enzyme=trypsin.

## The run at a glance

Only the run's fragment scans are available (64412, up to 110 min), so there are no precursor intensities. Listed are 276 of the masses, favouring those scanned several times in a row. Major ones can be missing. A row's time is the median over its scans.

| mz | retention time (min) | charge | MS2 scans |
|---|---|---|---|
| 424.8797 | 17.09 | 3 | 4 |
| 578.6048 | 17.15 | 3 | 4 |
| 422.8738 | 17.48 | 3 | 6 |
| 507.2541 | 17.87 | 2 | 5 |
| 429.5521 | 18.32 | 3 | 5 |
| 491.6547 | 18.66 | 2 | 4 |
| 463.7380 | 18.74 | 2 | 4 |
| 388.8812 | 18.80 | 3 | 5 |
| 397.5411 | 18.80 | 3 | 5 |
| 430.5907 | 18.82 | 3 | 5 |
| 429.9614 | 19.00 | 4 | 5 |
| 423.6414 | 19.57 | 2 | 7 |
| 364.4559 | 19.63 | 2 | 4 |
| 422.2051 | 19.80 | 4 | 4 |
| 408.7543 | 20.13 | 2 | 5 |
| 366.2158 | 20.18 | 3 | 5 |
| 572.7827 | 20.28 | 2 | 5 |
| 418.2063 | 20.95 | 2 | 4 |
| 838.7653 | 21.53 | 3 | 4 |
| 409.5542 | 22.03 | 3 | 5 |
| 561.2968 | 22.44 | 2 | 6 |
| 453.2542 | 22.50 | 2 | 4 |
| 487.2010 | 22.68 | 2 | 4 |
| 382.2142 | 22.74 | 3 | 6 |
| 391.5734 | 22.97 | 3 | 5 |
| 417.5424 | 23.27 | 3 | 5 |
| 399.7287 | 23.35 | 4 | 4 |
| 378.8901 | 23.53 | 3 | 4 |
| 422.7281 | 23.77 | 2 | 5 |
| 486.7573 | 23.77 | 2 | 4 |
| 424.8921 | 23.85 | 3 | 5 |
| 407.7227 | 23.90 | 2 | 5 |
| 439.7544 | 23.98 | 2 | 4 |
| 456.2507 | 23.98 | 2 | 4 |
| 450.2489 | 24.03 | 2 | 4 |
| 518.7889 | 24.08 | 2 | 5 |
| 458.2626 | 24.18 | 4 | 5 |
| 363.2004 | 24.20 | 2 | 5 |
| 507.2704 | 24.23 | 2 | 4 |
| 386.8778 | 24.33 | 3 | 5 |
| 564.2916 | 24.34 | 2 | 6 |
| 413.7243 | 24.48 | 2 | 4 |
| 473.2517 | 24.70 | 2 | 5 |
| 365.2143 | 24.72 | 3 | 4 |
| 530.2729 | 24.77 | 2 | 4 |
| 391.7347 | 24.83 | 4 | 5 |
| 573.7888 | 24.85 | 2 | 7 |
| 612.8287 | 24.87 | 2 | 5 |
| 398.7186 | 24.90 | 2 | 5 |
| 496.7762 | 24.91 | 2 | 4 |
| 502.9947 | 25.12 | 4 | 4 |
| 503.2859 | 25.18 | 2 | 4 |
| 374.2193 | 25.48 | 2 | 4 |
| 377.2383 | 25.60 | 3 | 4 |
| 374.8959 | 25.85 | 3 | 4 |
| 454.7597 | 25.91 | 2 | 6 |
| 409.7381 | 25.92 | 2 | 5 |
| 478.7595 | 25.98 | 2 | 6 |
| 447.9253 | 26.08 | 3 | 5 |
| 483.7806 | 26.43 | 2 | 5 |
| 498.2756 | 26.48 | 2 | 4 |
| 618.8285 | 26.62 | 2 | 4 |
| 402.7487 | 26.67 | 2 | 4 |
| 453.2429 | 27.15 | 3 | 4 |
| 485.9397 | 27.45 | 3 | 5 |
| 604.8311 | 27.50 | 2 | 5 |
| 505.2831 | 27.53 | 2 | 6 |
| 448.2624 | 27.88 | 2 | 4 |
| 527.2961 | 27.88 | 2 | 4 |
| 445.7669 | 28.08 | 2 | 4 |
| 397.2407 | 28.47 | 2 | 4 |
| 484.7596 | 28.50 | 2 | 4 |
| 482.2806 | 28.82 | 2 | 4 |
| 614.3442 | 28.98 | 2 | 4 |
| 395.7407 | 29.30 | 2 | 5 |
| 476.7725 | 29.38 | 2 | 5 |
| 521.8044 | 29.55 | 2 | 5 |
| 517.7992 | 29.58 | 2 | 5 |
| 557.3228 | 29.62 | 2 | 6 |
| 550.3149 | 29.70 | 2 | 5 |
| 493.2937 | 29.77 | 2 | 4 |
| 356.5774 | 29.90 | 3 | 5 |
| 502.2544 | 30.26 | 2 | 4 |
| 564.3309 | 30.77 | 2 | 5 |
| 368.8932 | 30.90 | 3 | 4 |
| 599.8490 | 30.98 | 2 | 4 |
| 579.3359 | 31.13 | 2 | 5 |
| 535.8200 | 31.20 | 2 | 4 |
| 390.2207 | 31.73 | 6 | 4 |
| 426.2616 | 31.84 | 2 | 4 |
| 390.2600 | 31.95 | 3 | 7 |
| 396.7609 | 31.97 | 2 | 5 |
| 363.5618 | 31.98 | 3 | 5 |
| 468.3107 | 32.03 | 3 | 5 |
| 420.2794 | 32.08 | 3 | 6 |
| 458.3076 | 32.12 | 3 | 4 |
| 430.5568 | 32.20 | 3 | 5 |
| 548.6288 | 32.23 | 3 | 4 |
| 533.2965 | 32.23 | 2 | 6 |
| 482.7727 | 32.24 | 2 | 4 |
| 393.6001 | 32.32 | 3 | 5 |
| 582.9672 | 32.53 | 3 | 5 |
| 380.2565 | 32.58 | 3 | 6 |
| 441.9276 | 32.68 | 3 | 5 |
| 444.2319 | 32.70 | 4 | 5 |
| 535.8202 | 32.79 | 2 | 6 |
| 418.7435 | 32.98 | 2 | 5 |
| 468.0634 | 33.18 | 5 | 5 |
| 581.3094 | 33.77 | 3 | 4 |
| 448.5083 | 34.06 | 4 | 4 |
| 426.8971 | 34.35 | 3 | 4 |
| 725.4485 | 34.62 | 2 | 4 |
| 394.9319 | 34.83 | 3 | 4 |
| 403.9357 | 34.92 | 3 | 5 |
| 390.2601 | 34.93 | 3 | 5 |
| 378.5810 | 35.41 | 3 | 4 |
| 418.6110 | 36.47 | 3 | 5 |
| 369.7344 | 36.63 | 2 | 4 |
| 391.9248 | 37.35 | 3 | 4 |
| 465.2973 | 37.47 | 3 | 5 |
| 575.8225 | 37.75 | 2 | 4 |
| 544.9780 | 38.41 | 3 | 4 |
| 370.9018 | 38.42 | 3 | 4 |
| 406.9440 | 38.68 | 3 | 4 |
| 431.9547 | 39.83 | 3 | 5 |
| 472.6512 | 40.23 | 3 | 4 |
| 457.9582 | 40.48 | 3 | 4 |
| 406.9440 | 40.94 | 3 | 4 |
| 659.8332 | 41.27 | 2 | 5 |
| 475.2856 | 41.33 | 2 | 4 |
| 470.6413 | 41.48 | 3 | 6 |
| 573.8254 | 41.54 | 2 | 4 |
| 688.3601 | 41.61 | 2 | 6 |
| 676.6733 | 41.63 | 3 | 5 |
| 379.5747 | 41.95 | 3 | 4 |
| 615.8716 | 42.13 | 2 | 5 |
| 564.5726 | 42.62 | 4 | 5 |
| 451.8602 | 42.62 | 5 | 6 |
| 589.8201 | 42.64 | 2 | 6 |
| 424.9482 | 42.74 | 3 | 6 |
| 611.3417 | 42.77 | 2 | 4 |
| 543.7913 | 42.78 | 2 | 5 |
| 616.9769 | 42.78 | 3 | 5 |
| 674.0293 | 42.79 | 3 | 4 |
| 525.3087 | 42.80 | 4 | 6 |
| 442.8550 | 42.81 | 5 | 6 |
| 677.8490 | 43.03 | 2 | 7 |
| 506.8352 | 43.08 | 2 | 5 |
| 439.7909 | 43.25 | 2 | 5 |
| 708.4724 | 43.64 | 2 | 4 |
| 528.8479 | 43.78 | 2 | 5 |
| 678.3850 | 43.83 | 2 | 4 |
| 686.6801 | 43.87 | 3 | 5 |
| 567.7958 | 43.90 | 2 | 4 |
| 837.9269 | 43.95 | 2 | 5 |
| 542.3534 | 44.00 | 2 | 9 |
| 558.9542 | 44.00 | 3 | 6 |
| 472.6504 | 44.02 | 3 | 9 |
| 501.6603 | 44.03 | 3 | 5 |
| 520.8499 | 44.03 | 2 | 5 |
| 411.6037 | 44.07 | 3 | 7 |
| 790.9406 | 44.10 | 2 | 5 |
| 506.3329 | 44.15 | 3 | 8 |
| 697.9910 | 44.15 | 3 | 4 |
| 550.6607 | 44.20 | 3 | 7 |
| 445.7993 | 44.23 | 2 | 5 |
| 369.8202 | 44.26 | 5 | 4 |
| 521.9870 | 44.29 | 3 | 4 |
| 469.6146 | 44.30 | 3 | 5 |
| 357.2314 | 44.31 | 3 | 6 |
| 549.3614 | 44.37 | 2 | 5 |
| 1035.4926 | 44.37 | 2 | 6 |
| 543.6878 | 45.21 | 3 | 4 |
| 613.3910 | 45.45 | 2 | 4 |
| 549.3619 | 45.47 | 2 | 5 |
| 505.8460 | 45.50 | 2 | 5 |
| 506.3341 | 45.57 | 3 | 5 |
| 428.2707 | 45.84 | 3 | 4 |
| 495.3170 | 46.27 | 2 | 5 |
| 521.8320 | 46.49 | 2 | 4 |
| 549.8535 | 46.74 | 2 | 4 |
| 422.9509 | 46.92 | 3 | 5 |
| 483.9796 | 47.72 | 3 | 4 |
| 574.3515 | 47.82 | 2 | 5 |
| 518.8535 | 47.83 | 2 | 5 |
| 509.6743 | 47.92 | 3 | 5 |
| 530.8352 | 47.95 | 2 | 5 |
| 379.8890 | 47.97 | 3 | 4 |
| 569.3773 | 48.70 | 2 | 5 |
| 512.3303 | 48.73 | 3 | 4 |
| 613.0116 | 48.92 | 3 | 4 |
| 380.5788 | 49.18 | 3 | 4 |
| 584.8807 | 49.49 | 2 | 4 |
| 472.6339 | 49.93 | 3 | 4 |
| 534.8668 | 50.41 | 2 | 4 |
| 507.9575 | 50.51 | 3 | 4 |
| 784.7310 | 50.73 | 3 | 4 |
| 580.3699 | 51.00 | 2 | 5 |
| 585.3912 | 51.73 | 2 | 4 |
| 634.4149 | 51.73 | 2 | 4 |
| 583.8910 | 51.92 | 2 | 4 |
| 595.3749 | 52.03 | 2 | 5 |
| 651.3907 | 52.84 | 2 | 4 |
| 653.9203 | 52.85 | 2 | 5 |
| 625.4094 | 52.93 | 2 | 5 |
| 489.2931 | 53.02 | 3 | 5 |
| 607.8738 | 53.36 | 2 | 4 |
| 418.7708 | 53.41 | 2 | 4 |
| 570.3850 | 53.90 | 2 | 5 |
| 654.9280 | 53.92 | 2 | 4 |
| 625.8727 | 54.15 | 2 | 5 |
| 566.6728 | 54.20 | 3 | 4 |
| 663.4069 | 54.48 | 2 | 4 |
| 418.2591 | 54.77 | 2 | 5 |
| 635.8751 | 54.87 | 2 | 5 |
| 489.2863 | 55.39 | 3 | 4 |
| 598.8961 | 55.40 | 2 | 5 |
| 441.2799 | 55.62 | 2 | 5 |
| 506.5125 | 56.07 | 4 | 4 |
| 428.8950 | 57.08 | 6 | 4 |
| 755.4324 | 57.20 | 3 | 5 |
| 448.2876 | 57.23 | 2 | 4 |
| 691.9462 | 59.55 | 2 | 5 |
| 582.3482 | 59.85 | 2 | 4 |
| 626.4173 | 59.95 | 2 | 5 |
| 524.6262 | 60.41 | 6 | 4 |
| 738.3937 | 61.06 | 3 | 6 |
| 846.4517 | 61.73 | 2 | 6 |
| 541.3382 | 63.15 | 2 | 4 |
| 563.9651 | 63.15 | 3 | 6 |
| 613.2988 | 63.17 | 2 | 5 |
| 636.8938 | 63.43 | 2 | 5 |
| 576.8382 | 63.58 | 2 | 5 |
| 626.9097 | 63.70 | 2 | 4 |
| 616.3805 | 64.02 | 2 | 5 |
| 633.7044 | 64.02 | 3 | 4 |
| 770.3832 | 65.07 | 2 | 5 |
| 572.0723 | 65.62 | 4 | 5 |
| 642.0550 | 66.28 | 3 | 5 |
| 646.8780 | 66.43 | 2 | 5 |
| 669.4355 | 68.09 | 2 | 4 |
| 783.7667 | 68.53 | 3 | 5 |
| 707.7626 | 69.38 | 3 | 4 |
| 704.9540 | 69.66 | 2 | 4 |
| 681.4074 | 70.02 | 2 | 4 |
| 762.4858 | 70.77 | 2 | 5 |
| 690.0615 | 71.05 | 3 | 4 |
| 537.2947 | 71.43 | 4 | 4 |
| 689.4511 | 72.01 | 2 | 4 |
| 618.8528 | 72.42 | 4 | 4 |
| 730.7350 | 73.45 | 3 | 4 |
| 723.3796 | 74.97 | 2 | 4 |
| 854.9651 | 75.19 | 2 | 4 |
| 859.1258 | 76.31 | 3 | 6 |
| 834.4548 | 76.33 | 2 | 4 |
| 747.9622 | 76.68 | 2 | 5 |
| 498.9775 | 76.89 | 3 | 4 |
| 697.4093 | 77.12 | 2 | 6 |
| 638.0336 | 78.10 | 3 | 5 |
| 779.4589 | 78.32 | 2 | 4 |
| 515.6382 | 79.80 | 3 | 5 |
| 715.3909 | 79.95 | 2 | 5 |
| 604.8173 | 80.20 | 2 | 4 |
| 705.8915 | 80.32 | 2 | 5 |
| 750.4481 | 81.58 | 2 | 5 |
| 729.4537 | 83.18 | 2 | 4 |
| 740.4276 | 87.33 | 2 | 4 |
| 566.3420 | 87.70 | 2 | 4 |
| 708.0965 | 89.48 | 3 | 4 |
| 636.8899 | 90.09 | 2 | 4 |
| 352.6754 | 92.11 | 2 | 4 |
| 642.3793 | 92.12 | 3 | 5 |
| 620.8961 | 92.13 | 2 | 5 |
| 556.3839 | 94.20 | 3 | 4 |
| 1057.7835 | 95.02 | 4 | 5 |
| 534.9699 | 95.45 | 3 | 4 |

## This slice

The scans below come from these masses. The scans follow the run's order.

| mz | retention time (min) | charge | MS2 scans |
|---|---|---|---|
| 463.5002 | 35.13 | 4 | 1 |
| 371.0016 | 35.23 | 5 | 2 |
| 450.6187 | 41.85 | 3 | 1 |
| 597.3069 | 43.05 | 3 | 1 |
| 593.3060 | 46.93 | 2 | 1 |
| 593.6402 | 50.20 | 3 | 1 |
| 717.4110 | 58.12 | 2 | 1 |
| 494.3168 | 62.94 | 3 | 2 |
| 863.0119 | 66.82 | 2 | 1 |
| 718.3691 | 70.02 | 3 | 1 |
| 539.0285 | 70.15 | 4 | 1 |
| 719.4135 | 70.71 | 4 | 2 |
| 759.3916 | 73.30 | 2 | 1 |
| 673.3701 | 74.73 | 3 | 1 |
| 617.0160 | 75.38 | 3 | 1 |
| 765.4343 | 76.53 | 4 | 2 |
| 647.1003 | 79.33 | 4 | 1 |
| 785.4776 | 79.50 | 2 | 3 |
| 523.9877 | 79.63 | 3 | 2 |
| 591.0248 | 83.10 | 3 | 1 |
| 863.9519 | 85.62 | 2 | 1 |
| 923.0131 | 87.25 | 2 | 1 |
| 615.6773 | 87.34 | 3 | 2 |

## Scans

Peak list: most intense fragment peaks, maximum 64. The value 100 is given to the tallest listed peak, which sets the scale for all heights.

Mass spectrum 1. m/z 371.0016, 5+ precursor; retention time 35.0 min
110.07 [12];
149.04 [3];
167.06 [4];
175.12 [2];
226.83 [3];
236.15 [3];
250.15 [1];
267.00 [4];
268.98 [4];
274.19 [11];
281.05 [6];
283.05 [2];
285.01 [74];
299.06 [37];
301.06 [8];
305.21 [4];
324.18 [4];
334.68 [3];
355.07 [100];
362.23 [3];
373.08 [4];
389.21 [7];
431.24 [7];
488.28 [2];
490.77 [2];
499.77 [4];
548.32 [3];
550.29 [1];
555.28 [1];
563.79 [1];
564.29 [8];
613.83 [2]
Candidates: {"[+304.2071]-RVGEDHEVHVDVR": "99%"}
Peak labels: H immonium 110.07, y_2 274.19, b_7 2+ 564.29, b_5 2+ 431.24, y_3 389.21, whole tag 305.21, b_6 2+ 499.77, y_1 175.12, y_4 488.28, b_8 2+ 613.83, b_6-H2O 2+ 490.77, b_7-H2O 2+ 555.28

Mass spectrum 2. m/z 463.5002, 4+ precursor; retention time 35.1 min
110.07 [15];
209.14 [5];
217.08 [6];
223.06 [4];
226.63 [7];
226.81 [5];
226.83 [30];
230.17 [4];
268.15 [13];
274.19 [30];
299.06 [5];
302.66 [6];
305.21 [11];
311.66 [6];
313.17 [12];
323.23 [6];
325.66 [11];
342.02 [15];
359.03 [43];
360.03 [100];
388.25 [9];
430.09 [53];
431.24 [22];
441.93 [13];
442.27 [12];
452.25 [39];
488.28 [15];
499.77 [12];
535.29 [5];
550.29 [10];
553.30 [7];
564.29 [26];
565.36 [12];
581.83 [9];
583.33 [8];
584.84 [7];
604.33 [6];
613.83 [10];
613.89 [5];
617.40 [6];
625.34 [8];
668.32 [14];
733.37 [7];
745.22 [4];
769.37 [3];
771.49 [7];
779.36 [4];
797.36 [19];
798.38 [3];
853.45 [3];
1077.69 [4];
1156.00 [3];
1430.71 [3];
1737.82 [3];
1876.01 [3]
Same neutral mass as scan 1, at another charge and at about the same time. Recurring here: scan 1's b_5 2+, b_6 2+, b_7 2+, b_8 2+, y_2 and y_4.
Candidates: {"[+304.2071]-RVGEDHEVHVDVR": "99%"}
Peak labels: y_2 274.19, b_7 2+ 564.29, b_5 2+ 431.24, y_4 488.28, H immonium 110.07, y_5 2+ 313.17, b_6 2+ 499.77, whole tag 305.21, b_8 2+ 613.83, y_5 625.34, b_3 617.40, y_7 853.45

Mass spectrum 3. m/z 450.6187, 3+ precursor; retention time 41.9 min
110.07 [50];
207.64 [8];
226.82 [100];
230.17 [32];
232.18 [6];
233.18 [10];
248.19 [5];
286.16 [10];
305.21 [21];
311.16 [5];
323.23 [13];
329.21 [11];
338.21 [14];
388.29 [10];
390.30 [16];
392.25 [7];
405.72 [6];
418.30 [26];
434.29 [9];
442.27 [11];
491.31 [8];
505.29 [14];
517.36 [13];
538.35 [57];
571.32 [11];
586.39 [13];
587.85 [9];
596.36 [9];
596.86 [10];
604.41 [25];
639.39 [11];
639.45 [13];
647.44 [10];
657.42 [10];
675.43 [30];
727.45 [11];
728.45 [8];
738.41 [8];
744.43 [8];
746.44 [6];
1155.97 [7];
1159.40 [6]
Candidates: {"[+304.2071]-LVSAHSK[+304.2071]": "90%"}
Peak labels: y_2 538.35, H immonium 110.07, b_4 675.43, b_1 418.30, whole tag 305.21, a_1 390.30, y_3 2+ 338.21, b_2 517.36, b_3-H2O 586.39, y_3-H2O 2+ 329.21, b_4-H2O 657.42, a_4 647.44, y_1-NH3 434.29, y_4 746.44

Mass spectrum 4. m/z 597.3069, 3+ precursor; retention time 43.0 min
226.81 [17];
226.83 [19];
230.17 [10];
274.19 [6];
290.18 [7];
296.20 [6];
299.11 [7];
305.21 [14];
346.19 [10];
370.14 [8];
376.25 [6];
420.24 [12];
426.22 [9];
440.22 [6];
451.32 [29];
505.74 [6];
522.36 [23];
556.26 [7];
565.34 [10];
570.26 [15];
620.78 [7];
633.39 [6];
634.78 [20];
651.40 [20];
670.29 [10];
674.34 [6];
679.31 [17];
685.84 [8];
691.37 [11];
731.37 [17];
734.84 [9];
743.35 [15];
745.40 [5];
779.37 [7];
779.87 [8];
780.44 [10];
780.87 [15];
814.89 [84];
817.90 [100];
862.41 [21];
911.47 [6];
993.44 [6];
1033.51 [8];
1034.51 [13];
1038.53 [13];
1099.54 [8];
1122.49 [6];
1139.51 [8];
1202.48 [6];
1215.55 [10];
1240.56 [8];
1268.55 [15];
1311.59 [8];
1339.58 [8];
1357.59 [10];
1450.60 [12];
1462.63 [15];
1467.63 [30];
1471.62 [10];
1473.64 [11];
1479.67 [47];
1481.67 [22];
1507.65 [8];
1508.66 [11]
Candidates: {"[+304.2071]-DRN[+0.9840]GMMEEAK[+304.2071]": "99%"}
Peak labels: y_1 451.32, y_2 522.36, b_5-NH3 862.41, b_8 2+ 634.78, y_3 651.40, b_4-NH3 731.37, b_8 1268.55, b_7 2+ 570.26, whole tag 305.21, b_1 420.24, b_3 691.37, b_3 2+ 346.19, y_4 780.44, b_9 2+ 670.29, a_9 1311.59, b_7 1139.51, b_9 1339.58, y_7 1099.54, a_8 1240.56, y_9 2+ 685.84, b_5 2+ 440.22, b_3-NH3 674.34, b_6-NH3 993.44, y_5 911.47, b_7-NH3 1122.49, y_3-H2O 633.39, b_6 2+ 505.74

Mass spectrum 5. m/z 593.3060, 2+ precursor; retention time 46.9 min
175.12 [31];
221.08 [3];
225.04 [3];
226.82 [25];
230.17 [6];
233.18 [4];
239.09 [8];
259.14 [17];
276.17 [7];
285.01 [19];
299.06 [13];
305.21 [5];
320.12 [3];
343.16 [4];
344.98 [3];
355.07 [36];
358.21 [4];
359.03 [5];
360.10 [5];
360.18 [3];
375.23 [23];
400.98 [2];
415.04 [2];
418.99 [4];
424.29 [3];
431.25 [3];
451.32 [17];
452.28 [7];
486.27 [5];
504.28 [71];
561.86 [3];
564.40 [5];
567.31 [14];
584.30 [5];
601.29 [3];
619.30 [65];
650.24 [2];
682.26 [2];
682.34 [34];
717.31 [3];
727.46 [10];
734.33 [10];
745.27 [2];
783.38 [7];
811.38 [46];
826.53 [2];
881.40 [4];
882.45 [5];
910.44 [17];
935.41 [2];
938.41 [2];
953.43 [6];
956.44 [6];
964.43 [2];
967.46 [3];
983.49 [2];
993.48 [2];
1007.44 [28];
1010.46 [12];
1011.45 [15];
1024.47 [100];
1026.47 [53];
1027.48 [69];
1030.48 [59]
Candidates: {"[+304.2071]-FDDEVTR": "99%"}
Peak labels: y_4 504.28, y_5 619.30, b_4 811.38, b_3 682.34, y_1 175.12, y_3 375.23, y_2-NH3 259.14, b_5 910.44, b_2 567.31, y_6 734.33, y_2 276.17, a_4 783.38, b_1 452.28, a_5 882.45, int. DDE 360.10, y_4-H2O 486.27, prec-H2O 2+ 584.30, whole tag 305.21, y_3-NH3 358.21, y_5-H2O 601.29, y_6-NH3 717.31, a_1 424.29, b_6-H2O 993.48

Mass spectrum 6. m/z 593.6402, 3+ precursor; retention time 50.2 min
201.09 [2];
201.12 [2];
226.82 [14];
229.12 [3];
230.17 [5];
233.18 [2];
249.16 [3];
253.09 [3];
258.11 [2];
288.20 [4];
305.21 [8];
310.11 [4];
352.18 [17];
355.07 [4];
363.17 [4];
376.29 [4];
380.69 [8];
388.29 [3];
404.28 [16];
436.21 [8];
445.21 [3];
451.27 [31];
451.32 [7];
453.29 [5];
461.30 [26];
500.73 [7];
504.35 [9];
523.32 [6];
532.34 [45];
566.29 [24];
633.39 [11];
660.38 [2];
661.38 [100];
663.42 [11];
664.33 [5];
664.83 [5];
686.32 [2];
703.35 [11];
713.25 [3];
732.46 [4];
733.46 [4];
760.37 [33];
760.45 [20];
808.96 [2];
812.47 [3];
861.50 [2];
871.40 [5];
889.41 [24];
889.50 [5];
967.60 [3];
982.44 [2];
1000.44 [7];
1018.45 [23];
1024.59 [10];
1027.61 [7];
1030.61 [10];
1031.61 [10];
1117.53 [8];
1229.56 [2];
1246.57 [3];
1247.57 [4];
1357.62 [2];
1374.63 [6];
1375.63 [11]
Candidates: not identified

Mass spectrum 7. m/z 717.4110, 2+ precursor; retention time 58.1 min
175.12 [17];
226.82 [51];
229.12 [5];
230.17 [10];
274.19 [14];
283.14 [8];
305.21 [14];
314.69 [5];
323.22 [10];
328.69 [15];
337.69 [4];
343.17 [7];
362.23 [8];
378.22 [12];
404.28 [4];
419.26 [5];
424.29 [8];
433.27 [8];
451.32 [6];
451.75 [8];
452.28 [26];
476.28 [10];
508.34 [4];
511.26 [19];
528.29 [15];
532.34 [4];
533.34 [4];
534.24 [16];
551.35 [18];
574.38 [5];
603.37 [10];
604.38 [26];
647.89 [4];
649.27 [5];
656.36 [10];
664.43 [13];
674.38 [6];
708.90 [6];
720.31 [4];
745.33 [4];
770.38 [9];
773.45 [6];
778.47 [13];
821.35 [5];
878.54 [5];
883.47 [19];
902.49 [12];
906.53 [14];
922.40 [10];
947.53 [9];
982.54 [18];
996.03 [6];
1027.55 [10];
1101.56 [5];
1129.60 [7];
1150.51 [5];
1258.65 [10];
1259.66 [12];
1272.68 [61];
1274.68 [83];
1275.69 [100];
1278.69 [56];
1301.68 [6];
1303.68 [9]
Candidates: {"[+304.2071]-FVLNQPANAR": "99%"}
Peak labels: b_1 452.28, y_8 883.47, y_5-NH3 511.26, b_2 551.35, y_9 982.54, y_1 175.12, y_5 528.29, whole tag 305.21, b_5 906.53, b_3 664.43, b_4 778.47, y_7 770.38, int. PAN 283.14, a_1 424.29, y_3-NH3 343.17, prec-NH3 2+ 708.90, a_5 878.54, b_2-H2O 533.34

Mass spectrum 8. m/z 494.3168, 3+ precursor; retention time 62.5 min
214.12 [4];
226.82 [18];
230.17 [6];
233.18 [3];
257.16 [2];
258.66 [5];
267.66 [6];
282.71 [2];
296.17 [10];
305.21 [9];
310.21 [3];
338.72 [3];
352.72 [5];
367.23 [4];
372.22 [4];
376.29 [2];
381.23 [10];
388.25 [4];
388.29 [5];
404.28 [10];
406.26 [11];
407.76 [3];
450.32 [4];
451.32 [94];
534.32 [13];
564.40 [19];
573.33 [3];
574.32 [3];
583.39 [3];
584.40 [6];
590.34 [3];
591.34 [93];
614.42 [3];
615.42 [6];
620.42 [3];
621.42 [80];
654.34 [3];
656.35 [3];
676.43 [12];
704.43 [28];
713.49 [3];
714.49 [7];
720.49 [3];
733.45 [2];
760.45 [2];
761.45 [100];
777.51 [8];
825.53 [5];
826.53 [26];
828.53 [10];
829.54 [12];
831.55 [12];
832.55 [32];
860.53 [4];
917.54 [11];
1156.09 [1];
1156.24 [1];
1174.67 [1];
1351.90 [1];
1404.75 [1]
Candidates: {"[+304.2071]-TQGLGVGLK[+304.2071]": "99%"}
Peak labels: b_5 761.45, y_1 451.32, b_3 591.34, y_3 621.42, b_4 704.43, y_2 564.40, b_2 534.32, a_4 676.43, b_7 917.54, b_1 406.26, whole tag 305.21, y_5 777.51, int. GVG 214.12, b_3-NH3 574.32, y_4 720.49, b_3-H2O 573.33, a_5 733.45, y_2 2+ 282.71

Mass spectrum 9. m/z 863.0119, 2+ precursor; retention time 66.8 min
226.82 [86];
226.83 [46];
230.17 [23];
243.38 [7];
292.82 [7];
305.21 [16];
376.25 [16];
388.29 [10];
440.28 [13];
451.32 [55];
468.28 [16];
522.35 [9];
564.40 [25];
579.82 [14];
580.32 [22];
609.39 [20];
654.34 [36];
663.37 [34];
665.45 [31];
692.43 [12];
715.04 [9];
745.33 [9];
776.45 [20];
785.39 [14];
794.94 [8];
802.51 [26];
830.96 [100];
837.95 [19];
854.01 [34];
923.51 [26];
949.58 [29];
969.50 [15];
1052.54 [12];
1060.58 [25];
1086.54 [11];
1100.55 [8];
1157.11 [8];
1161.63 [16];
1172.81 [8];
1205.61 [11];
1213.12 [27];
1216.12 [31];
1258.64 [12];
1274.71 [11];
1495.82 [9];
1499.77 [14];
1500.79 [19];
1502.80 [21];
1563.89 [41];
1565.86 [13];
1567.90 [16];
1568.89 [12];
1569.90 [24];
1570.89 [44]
Candidates: {"[+304.2071]-AGTEIFHTLK[+304.2071]": "99%"}
Peak labels: y_1 451.32, b_4 663.37, prec-H2O 2+ 854.01, y_3 665.45, y_5 949.58, b_6 923.51, y_4 802.51, y_2 564.40, b_7 1060.58, b_5 776.45, b_1 376.25, b_8 1161.63, whole tag 305.21, b_9 1274.71

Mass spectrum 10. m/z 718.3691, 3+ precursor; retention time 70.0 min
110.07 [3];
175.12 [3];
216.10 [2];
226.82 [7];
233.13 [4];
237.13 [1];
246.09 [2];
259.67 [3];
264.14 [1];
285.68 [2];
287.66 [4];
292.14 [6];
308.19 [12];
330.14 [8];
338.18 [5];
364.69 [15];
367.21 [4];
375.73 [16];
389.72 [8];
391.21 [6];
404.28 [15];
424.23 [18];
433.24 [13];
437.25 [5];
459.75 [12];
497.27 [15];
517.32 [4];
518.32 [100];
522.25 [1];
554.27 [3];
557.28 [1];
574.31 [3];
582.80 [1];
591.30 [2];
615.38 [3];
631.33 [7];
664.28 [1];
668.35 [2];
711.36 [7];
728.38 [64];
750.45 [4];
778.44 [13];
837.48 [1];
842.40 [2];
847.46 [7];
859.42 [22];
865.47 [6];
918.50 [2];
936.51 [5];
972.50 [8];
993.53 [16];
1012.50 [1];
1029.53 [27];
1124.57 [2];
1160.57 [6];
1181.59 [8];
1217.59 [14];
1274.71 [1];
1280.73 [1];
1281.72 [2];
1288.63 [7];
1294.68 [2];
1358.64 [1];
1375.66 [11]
Candidates: {"[+304.2071]-VNPYSAGMGLMPGHVYR": "99%"}
Peak labels: b_2 518.32, y_6 728.38, y_9 1029.53, y_7 859.42, b_7 993.53, y_6 2+ 364.69, b_1 404.28, y_11 1217.59, b_4 778.44, y_13 1375.66, b_9 1181.59, y_8 972.50, b_5-H2O 847.46, y_5 631.33, y_12 1288.63, y_6-NH3 711.36, b_5 865.47, y_10 1160.57, int. PGHV 391.21, int. PGH 292.14, y_3 437.25, y_2 338.18, b_6 936.51, a_4 750.45, y_4 2+ 287.66, int. PGHVY 554.27, y_1 175.12, y_4 574.31, b_3 615.38, H immonium 110.07, int. SAG 216.10, int. GMG 246.09, b_8 1124.57, b_6-H2O 918.50, b_10 1294.68, y_7-NH3 842.40, int. HV 237.13, a_5 837.48, y_4-NH3 557.28, y_13-NH3 1358.64, y_9-NH3 1012.50

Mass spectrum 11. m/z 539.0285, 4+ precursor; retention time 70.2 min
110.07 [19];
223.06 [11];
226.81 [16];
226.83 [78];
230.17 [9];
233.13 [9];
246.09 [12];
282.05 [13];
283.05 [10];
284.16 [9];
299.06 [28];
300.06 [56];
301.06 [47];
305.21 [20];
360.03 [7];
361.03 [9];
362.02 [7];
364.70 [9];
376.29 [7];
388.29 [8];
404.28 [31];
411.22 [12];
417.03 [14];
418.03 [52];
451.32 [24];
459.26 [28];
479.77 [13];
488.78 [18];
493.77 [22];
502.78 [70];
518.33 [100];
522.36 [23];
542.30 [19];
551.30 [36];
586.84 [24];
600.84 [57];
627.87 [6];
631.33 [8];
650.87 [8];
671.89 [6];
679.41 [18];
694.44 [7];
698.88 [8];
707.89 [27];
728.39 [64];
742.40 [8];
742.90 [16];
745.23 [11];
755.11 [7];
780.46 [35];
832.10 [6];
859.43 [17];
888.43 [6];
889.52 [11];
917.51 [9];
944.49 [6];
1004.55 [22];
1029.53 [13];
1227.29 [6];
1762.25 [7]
Same neutral mass as scan 10, at another charge and at about the same time. The peaks in common include that scan's b_1, b_2, y_5, y_6, y_6 2+, y_7 and y_9.
Candidates: {"[+304.2071]-VNPYSAGMGLMPGHVYR": "90%"}
Peak labels: b_2 518.33, y_6 728.39, b_1 404.28, whole tag 305.21, H immonium 110.07, y_7 859.43, y_9 1029.53, int. GMG 246.09, y_6 2+ 364.70, y_5 631.33, a_1 376.29

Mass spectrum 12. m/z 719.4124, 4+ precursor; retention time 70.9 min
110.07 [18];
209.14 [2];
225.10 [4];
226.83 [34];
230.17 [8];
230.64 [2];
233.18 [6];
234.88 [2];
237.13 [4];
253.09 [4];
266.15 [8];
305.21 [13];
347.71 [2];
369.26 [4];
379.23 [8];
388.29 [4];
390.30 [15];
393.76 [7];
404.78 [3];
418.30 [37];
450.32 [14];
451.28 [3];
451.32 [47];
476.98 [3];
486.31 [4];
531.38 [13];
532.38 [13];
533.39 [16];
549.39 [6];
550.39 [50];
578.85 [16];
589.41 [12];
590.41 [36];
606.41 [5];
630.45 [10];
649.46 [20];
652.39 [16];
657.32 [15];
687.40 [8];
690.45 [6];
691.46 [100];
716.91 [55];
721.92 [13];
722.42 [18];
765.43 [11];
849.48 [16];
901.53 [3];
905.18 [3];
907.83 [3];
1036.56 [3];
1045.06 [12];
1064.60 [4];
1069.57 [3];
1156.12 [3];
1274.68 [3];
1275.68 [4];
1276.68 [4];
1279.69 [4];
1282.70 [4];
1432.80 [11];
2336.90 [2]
Candidates: {"[+304.2071]-K[+304.2071]AYGQFEPPALYDHVVK[+304.2071]": "99%"}
Peak labels: b_7 2+ 716.91, y_2 550.39, y_1 451.32, y_3 649.46, y_10 2+ isotope 722.42, H immonium 110.07, b_6 2+ 652.39, b_5 2+ 578.85, b_10 2+ 849.48, int. PPALYD 657.32, y_10 2+ 721.92, whole tag 305.21, b_13 2+ 1045.06, b_7 1432.80, b_8 2+ 765.43, int. PPAL 379.23, int. PPA 266.15, y_4 2+ 393.76, b_3 2+ 486.31, b_1 2+ 369.26, y_6 1064.60, int. DH 253.09, int. DH-CO 225.10, int. HV 237.13, y_5 901.53, y_5 2+ 451.28, b_2 2+ 404.78, y_16 2+ 1069.57, b_13-NH3 2+ 1036.56, int. HV-CO 209.14

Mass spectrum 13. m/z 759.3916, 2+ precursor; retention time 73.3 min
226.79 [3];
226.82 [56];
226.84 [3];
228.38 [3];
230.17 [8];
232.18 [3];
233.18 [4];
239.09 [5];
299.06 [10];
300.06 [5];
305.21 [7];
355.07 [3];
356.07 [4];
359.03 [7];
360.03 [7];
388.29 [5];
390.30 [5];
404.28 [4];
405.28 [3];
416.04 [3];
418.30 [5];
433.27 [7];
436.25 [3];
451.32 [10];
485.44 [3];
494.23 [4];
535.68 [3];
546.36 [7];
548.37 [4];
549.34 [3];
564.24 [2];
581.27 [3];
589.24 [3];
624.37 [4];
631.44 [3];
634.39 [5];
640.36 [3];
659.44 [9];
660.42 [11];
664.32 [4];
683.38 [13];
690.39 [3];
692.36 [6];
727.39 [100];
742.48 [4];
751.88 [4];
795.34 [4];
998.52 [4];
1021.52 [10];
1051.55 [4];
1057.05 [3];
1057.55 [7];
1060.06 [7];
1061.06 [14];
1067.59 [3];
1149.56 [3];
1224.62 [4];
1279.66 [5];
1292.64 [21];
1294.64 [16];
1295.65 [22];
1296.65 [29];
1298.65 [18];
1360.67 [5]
Candidates: {"[+304.2071]-QLLM[+15.9949]MSGFDR": "55%", "[+304.2071]-QLLMM[+15.9949]SGFDR": "35%"}
Peak labels under the best match: prec-CH4SO 2+ 727.39, y_9-CH4SO 1021.52, b_3 659.44, b_2 546.36, whole tag 305.21, b_1 433.27, y_4 494.23, y_7-CH4SO 795.34, b_4-CH4SO 742.48, a_3 631.44, a_1 405.28, y_5 581.27, y_5-NH3 564.24

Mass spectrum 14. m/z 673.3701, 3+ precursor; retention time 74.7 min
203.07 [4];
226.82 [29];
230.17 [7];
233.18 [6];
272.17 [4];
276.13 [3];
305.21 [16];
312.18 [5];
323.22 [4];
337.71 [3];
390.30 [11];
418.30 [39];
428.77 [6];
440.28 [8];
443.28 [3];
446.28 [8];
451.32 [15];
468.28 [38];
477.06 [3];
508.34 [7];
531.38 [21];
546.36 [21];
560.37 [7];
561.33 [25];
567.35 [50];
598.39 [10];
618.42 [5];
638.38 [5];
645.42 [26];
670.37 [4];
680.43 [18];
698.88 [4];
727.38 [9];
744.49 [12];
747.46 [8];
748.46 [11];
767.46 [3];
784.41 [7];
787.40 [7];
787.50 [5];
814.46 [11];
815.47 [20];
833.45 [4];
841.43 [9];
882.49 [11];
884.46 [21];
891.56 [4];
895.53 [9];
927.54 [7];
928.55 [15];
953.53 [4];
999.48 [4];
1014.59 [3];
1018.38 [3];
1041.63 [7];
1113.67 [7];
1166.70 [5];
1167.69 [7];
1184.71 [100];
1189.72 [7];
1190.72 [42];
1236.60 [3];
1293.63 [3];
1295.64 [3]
Candidates: {"[+304.2071]-IQVVFQDPNSSLNPR": "99%"}
Peak labels: b_1 418.30, b_3 645.42, y_8 884.46, b_2 546.36, whole tag 305.21, b_4 744.49, a_1 390.30, y_7 787.40, y_2 272.17, y_9 999.48, b_5 891.56

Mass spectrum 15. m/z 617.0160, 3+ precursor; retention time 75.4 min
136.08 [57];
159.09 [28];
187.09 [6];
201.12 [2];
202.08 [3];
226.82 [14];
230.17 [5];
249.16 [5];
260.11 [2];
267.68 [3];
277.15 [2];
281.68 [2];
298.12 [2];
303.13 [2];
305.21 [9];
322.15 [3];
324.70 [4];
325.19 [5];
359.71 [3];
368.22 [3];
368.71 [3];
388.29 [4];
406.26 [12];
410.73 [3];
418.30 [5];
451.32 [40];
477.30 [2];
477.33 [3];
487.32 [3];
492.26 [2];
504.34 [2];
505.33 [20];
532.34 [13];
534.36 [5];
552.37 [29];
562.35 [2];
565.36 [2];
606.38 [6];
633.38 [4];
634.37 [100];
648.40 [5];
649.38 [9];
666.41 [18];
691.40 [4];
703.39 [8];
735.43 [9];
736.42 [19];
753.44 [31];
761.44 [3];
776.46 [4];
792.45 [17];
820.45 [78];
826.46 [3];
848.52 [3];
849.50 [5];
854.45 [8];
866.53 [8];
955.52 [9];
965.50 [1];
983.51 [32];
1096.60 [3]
Candidates: {"[+304.2071]-TVEWYLSNTK[+304.2071]": "99%"}
Peak labels: b_3 634.37, b_4 820.45, Y immonium 136.08, y_1 451.32, b_5 983.51, y_4 753.44, y_2 552.37, W immonium 159.09, b_2 505.33, y_4-NH3 736.42, y_3 666.41, a_4 792.45, b_1 406.26, y_3-NH3 649.38, whole tag 305.21, a_5 955.52, y_4-H2O 735.43, y_5 866.53, a_3 606.38, y_3-NH3 2+ 325.19, y_5-NH3 849.50, y_3-H2O 648.40, y_2-H2O 534.36, int. YL-CO 249.16, y_3-H2O 2+ 324.70, b_6 1096.60, int. SN 202.08, a_2 477.33, y_5-H2O 848.52, y_4-NH3 2+ 368.71, y_4-H2O 2+ 368.22, y_2-H2O 2+ 267.68, b_2-H2O 487.32, int. LS 201.12, int. YL 277.15, int. SNT 303.13, b_5-H2O 965.50

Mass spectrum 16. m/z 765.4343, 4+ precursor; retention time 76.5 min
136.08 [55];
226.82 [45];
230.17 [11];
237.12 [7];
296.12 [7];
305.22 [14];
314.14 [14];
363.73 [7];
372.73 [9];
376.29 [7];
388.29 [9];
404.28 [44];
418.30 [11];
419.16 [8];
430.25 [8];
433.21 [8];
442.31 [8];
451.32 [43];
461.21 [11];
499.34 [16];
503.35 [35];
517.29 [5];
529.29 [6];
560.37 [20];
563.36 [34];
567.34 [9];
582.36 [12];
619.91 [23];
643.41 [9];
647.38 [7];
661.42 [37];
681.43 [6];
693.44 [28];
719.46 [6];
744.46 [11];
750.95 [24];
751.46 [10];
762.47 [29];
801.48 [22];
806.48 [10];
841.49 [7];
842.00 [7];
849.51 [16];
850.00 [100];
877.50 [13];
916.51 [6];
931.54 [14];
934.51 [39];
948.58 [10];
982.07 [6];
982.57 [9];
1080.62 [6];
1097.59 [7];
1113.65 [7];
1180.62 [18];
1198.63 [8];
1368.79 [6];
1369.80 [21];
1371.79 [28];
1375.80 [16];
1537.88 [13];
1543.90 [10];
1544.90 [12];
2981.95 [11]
Candidates: {"[+304.2071]-VVGTTNGYTYPTDFLQNK[+304.2071]K[+304.2071]": "99%"}
Peak labels: y_9 2+ 850.00, Y immonium 136.08, b_1 404.28, y_1 451.32, b_4 661.42, b_2 503.35, y_4 2+ 563.36, b_5 762.47, y_6 2+ 693.44, y_7 2+ 750.95, y_5 2+ 619.91, y_8 2+ 801.48, b_3 560.37, b_9-NH3 1180.62, y_3 2+ 499.34, y_10 2+ 931.54, whole tag 305.22, int. PTD 314.14, int. PTDF 461.21, b_5-H2O 744.46, y_11 2+ isotope 982.57, b_4-H2O 643.41, y_2 2+ 442.31, a_1 376.29, y_9-NH3 2+ 841.49, int. PTD-H2O 296.12, y_11 2+ 982.07, b_7-NH3 916.51

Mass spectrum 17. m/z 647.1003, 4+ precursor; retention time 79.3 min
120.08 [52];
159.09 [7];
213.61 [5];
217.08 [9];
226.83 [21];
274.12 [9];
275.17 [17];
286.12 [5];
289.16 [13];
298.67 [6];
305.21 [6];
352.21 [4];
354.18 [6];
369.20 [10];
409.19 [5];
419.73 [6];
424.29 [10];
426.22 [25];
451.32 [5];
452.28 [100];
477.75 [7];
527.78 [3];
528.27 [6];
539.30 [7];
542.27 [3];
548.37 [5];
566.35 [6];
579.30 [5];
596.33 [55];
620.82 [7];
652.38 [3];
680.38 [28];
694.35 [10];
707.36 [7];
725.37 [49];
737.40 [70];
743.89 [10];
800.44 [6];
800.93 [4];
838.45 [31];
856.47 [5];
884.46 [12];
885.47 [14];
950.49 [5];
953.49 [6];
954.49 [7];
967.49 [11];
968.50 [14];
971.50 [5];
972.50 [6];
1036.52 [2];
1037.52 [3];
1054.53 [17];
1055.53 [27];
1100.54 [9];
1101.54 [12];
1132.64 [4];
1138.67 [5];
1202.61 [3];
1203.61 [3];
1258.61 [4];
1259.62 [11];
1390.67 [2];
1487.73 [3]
Candidates: {"[+304.2071]-RYFAPDGEFVLWPHDK[+304.2071]": "99%"}
Peak labels: F immonium 120.08, y_15-NH3 2+ 1054.53, b_12-H2O 2+ 884.46, b_10 2+ 743.89, b_9 2+ 694.35, b_8 2+ 620.82, W immonium 159.09, y_14-H2O 2+ 972.50, y_4 800.44, y_2 566.35, whole tag 305.21, y_1 451.32, y_3 2+ 352.21, b_6-NH3 1037.52, b_6 2+ 527.78
Probably mixed in: [+304.2071]-FPMGFSELEGIHNR, charge 3, m/z 646.67; its peaks: y_2 289.16, y_3 426.22, y_4 539.30, y_5 596.33, b_3 680.38, y_6 725.37, b_4 737.40, y_7 838.45, y_8 967.49, b_6 971.50, b_7 1100.54, y_11 1258.61

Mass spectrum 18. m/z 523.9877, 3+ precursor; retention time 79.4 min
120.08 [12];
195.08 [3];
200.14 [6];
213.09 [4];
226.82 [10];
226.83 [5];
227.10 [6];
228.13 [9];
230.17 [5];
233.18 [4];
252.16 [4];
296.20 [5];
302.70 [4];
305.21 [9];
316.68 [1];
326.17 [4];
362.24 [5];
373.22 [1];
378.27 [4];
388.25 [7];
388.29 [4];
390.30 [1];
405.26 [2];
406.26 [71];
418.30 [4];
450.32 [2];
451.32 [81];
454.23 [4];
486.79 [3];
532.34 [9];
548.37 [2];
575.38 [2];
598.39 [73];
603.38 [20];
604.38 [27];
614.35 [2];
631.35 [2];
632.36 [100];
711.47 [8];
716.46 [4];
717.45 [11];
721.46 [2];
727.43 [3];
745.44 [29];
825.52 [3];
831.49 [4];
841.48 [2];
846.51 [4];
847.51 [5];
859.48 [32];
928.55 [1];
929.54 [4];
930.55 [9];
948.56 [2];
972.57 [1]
Candidates: {"[+304.2071]-TPELNLFK[+304.2071]": "99%"}
Peak labels: b_3 632.36, y_1 451.32, y_2 598.39, b_1 406.26, b_5 859.48, b_4 745.44, F immonium 120.08, int. LN 228.13, whole tag 305.21, y_3 711.47, int. LN-CO 200.14, int. PE 227.10, int. PELN 454.23, a_5 831.49, a_1 378.27, b_4-H2O 727.43, y_4 825.52, b_3-H2O 614.35, b_5-H2O 841.48, b_6 972.57

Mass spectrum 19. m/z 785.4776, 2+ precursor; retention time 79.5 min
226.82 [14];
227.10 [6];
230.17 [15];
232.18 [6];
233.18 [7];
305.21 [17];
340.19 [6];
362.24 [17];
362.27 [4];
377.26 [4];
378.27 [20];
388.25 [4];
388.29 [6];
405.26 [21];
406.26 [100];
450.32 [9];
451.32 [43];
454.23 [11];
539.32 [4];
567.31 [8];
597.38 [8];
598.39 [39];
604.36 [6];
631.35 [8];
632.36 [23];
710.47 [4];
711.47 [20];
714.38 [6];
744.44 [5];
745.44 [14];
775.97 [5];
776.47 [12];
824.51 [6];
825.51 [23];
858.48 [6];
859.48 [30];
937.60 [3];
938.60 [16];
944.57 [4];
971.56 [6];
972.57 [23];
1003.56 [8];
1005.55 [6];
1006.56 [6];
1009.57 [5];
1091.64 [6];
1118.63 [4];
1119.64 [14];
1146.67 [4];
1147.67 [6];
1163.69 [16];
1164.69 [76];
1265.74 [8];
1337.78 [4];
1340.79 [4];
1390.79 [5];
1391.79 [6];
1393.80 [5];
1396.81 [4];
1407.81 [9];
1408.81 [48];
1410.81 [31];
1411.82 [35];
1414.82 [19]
The same neutral mass as scan 18, at another charge and at about the same time. Recurring here: scan 18's b_3, b_4, b_5, b_6, y_1, y_2, y_3 and y_4.
Candidates: {"[+304.2071]-TPELNLFK[+304.2071]": "99%"}
Peak labels: b_1 406.26, y_7 1164.69, y_1 451.32, y_2 598.39, b_5 859.48, b_3 632.36, b_6 972.57, y_4 825.51, y_3 711.47, a_1 378.27, whole tag 305.21, y_5 938.60, b_4 745.44, b_7 1119.64, prec-H2O 2+ 776.47, int. PELN 454.23, int. PELNL 567.31, int. PE 227.10, int. PEL 340.19, y_7-NH3 1147.67, int. PELNLF 714.38, a_7 1091.64, a_3 604.36, y_7-H2O 1146.67, a_6 944.57

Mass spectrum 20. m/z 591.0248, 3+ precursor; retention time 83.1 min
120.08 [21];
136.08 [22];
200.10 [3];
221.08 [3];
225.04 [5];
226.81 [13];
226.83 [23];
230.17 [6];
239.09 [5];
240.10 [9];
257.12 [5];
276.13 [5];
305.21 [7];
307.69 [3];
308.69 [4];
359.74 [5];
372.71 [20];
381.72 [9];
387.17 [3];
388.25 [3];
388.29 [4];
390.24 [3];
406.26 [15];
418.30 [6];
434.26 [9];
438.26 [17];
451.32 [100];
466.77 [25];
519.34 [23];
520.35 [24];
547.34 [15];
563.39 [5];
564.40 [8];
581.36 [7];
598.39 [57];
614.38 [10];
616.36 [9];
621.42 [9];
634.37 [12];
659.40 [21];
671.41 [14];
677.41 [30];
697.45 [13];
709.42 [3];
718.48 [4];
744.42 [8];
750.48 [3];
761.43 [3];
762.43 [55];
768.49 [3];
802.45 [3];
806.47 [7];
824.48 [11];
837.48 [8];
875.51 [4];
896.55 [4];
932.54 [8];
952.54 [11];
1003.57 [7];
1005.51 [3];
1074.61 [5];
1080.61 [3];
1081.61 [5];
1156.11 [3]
Candidates: {"[+304.2071]-ELSQLGAAVFK[+304.2071]": "99%"}
Peak labels: y_1 451.32, y_2 598.39, b_4 762.43, a_2 519.34, F immonium 120.08, b_2 547.34, a_1 406.26, y_3 697.45, b_3 634.37, b_3-H2O 616.36, b_1 434.26, b_6 932.54, b_4-H2O 744.42, whole tag 305.21, b_7 1003.57, y_2-NH3 581.36, b_8 1074.61, y_6 896.55, b_5 875.51, y_4-H2O 750.48, int. GAA 200.10, y_4 768.49

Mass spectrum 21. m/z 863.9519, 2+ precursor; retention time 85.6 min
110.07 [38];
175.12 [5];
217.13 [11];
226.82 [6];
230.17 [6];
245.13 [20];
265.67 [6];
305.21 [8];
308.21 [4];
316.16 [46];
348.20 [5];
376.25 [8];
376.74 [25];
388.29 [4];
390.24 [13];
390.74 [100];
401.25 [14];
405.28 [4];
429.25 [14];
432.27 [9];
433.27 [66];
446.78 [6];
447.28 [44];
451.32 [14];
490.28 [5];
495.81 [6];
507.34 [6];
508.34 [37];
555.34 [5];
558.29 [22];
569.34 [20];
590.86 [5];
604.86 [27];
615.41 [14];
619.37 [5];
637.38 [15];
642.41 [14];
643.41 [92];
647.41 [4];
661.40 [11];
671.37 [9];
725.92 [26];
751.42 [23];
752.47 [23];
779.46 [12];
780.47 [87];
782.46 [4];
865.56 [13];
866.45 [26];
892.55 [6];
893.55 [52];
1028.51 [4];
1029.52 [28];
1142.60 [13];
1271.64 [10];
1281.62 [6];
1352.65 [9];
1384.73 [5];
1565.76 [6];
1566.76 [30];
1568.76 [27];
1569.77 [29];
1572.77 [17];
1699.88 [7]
Candidates: {"[+304.2071]-AAGMMGLTAEMLAR": "60%"}
Peak labels: b_1 376.25, whole tag 305.21, y_4 490.28, y_1 175.12

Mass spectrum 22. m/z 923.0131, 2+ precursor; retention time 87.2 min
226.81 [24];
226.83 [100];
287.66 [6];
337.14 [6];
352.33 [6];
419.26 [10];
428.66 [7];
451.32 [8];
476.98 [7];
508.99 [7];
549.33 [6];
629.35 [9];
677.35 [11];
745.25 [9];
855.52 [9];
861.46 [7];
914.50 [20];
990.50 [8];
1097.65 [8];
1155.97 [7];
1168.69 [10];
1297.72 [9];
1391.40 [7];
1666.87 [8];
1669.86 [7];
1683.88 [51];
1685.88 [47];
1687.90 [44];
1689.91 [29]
Candidates: {"[+304.2071]-NEEALELLFGHLR": "99%"}
Peak labels: prec-NH3 2+ 914.50, b_3 677.35, b_1 419.26, y_10 1168.69, y_11 1297.72, y_7 855.52, y_5 629.35, y_9 1097.65, b_6 990.50, b_5 861.46, y_9 2+ 549.33

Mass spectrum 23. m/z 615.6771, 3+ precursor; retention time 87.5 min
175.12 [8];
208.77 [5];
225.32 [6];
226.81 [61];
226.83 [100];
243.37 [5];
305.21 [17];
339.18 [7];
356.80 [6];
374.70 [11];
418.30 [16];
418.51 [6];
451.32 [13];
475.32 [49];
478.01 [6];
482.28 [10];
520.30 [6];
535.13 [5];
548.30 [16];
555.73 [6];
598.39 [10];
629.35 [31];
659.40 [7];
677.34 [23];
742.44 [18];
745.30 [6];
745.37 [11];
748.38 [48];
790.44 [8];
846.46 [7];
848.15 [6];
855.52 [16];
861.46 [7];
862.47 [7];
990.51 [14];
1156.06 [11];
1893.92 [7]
The same neutral mass as scan 22, in a different charge state and at about the same time. The peaks in common include that scan's b_3, b_5, b_6, y_5 and y_7.
Candidates: {"[+304.2071]-NEEALELLFGHLR": "99%"}
Peak labels: b_4 748.38, y_5 629.35, b_3 677.34, y_6 742.44, whole tag 305.21, y_7 855.52, b_2 548.30, b_6 990.51, y_4 482.28, y_1 175.12, b_5 861.46, a_2 520.30

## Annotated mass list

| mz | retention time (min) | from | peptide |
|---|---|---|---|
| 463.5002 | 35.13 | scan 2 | [+304.2071]-RVGEDHEVHVDVR |
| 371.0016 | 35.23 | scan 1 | [+304.2071]-RVGEDHEVHVDVR |
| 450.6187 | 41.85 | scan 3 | [+304.2071]-LVSAHSK[+304.2071] |
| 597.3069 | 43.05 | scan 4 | [+304.2071]-DRN[+0.9840]GMMEEAK[+304.2071] |
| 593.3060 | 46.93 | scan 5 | [+304.2071]-FDDEVTR |
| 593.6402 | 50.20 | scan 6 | unknown |
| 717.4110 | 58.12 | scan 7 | [+304.2071]-FVLNQPANAR |
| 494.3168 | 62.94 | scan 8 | [+304.2071]-TQGLGVGLK[+304.2071] |
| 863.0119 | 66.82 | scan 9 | [+304.2071]-AGTEIFHTLK[+304.2071] |
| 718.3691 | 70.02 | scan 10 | [+304.2071]-VNPYSAGMGLMPGHVYR |
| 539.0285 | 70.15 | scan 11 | [+304.2071]-VNPYSAGMGLMPGHVYR |
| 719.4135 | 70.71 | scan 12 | [+304.2071]-K[+304.2071]AYGQFEPPALYDHVVK[+304.2071] |
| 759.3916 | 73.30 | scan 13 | [+304.2071]-QLLM[+15.9949]MSGFDR (site uncertain) |
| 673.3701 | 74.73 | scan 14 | [+304.2071]-IQVVFQDPNSSLNPR |
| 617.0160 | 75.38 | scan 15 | [+304.2071]-TVEWYLSNTK[+304.2071] |
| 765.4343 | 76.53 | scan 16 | [+304.2071]-VVGTTNGYTYPTDFLQNK[+304.2071]K[+304.2071] |
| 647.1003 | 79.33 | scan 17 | [+304.2071]-RYFAPDGEFVLWPHDK[+304.2071] |
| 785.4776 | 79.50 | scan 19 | [+304.2071]-TPELNLFK[+304.2071] |
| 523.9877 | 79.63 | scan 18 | [+304.2071]-TPELNLFK[+304.2071] |
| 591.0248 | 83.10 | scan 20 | [+304.2071]-ELSQLGAAVFK[+304.2071] |
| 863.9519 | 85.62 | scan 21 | [+304.2071]-AAGMMGLTAEMLAR (uncertain) |
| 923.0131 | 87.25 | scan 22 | [+304.2071]-NEEALELLFGHLR |
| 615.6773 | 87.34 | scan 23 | [+304.2071]-NEEALELLFGHLR |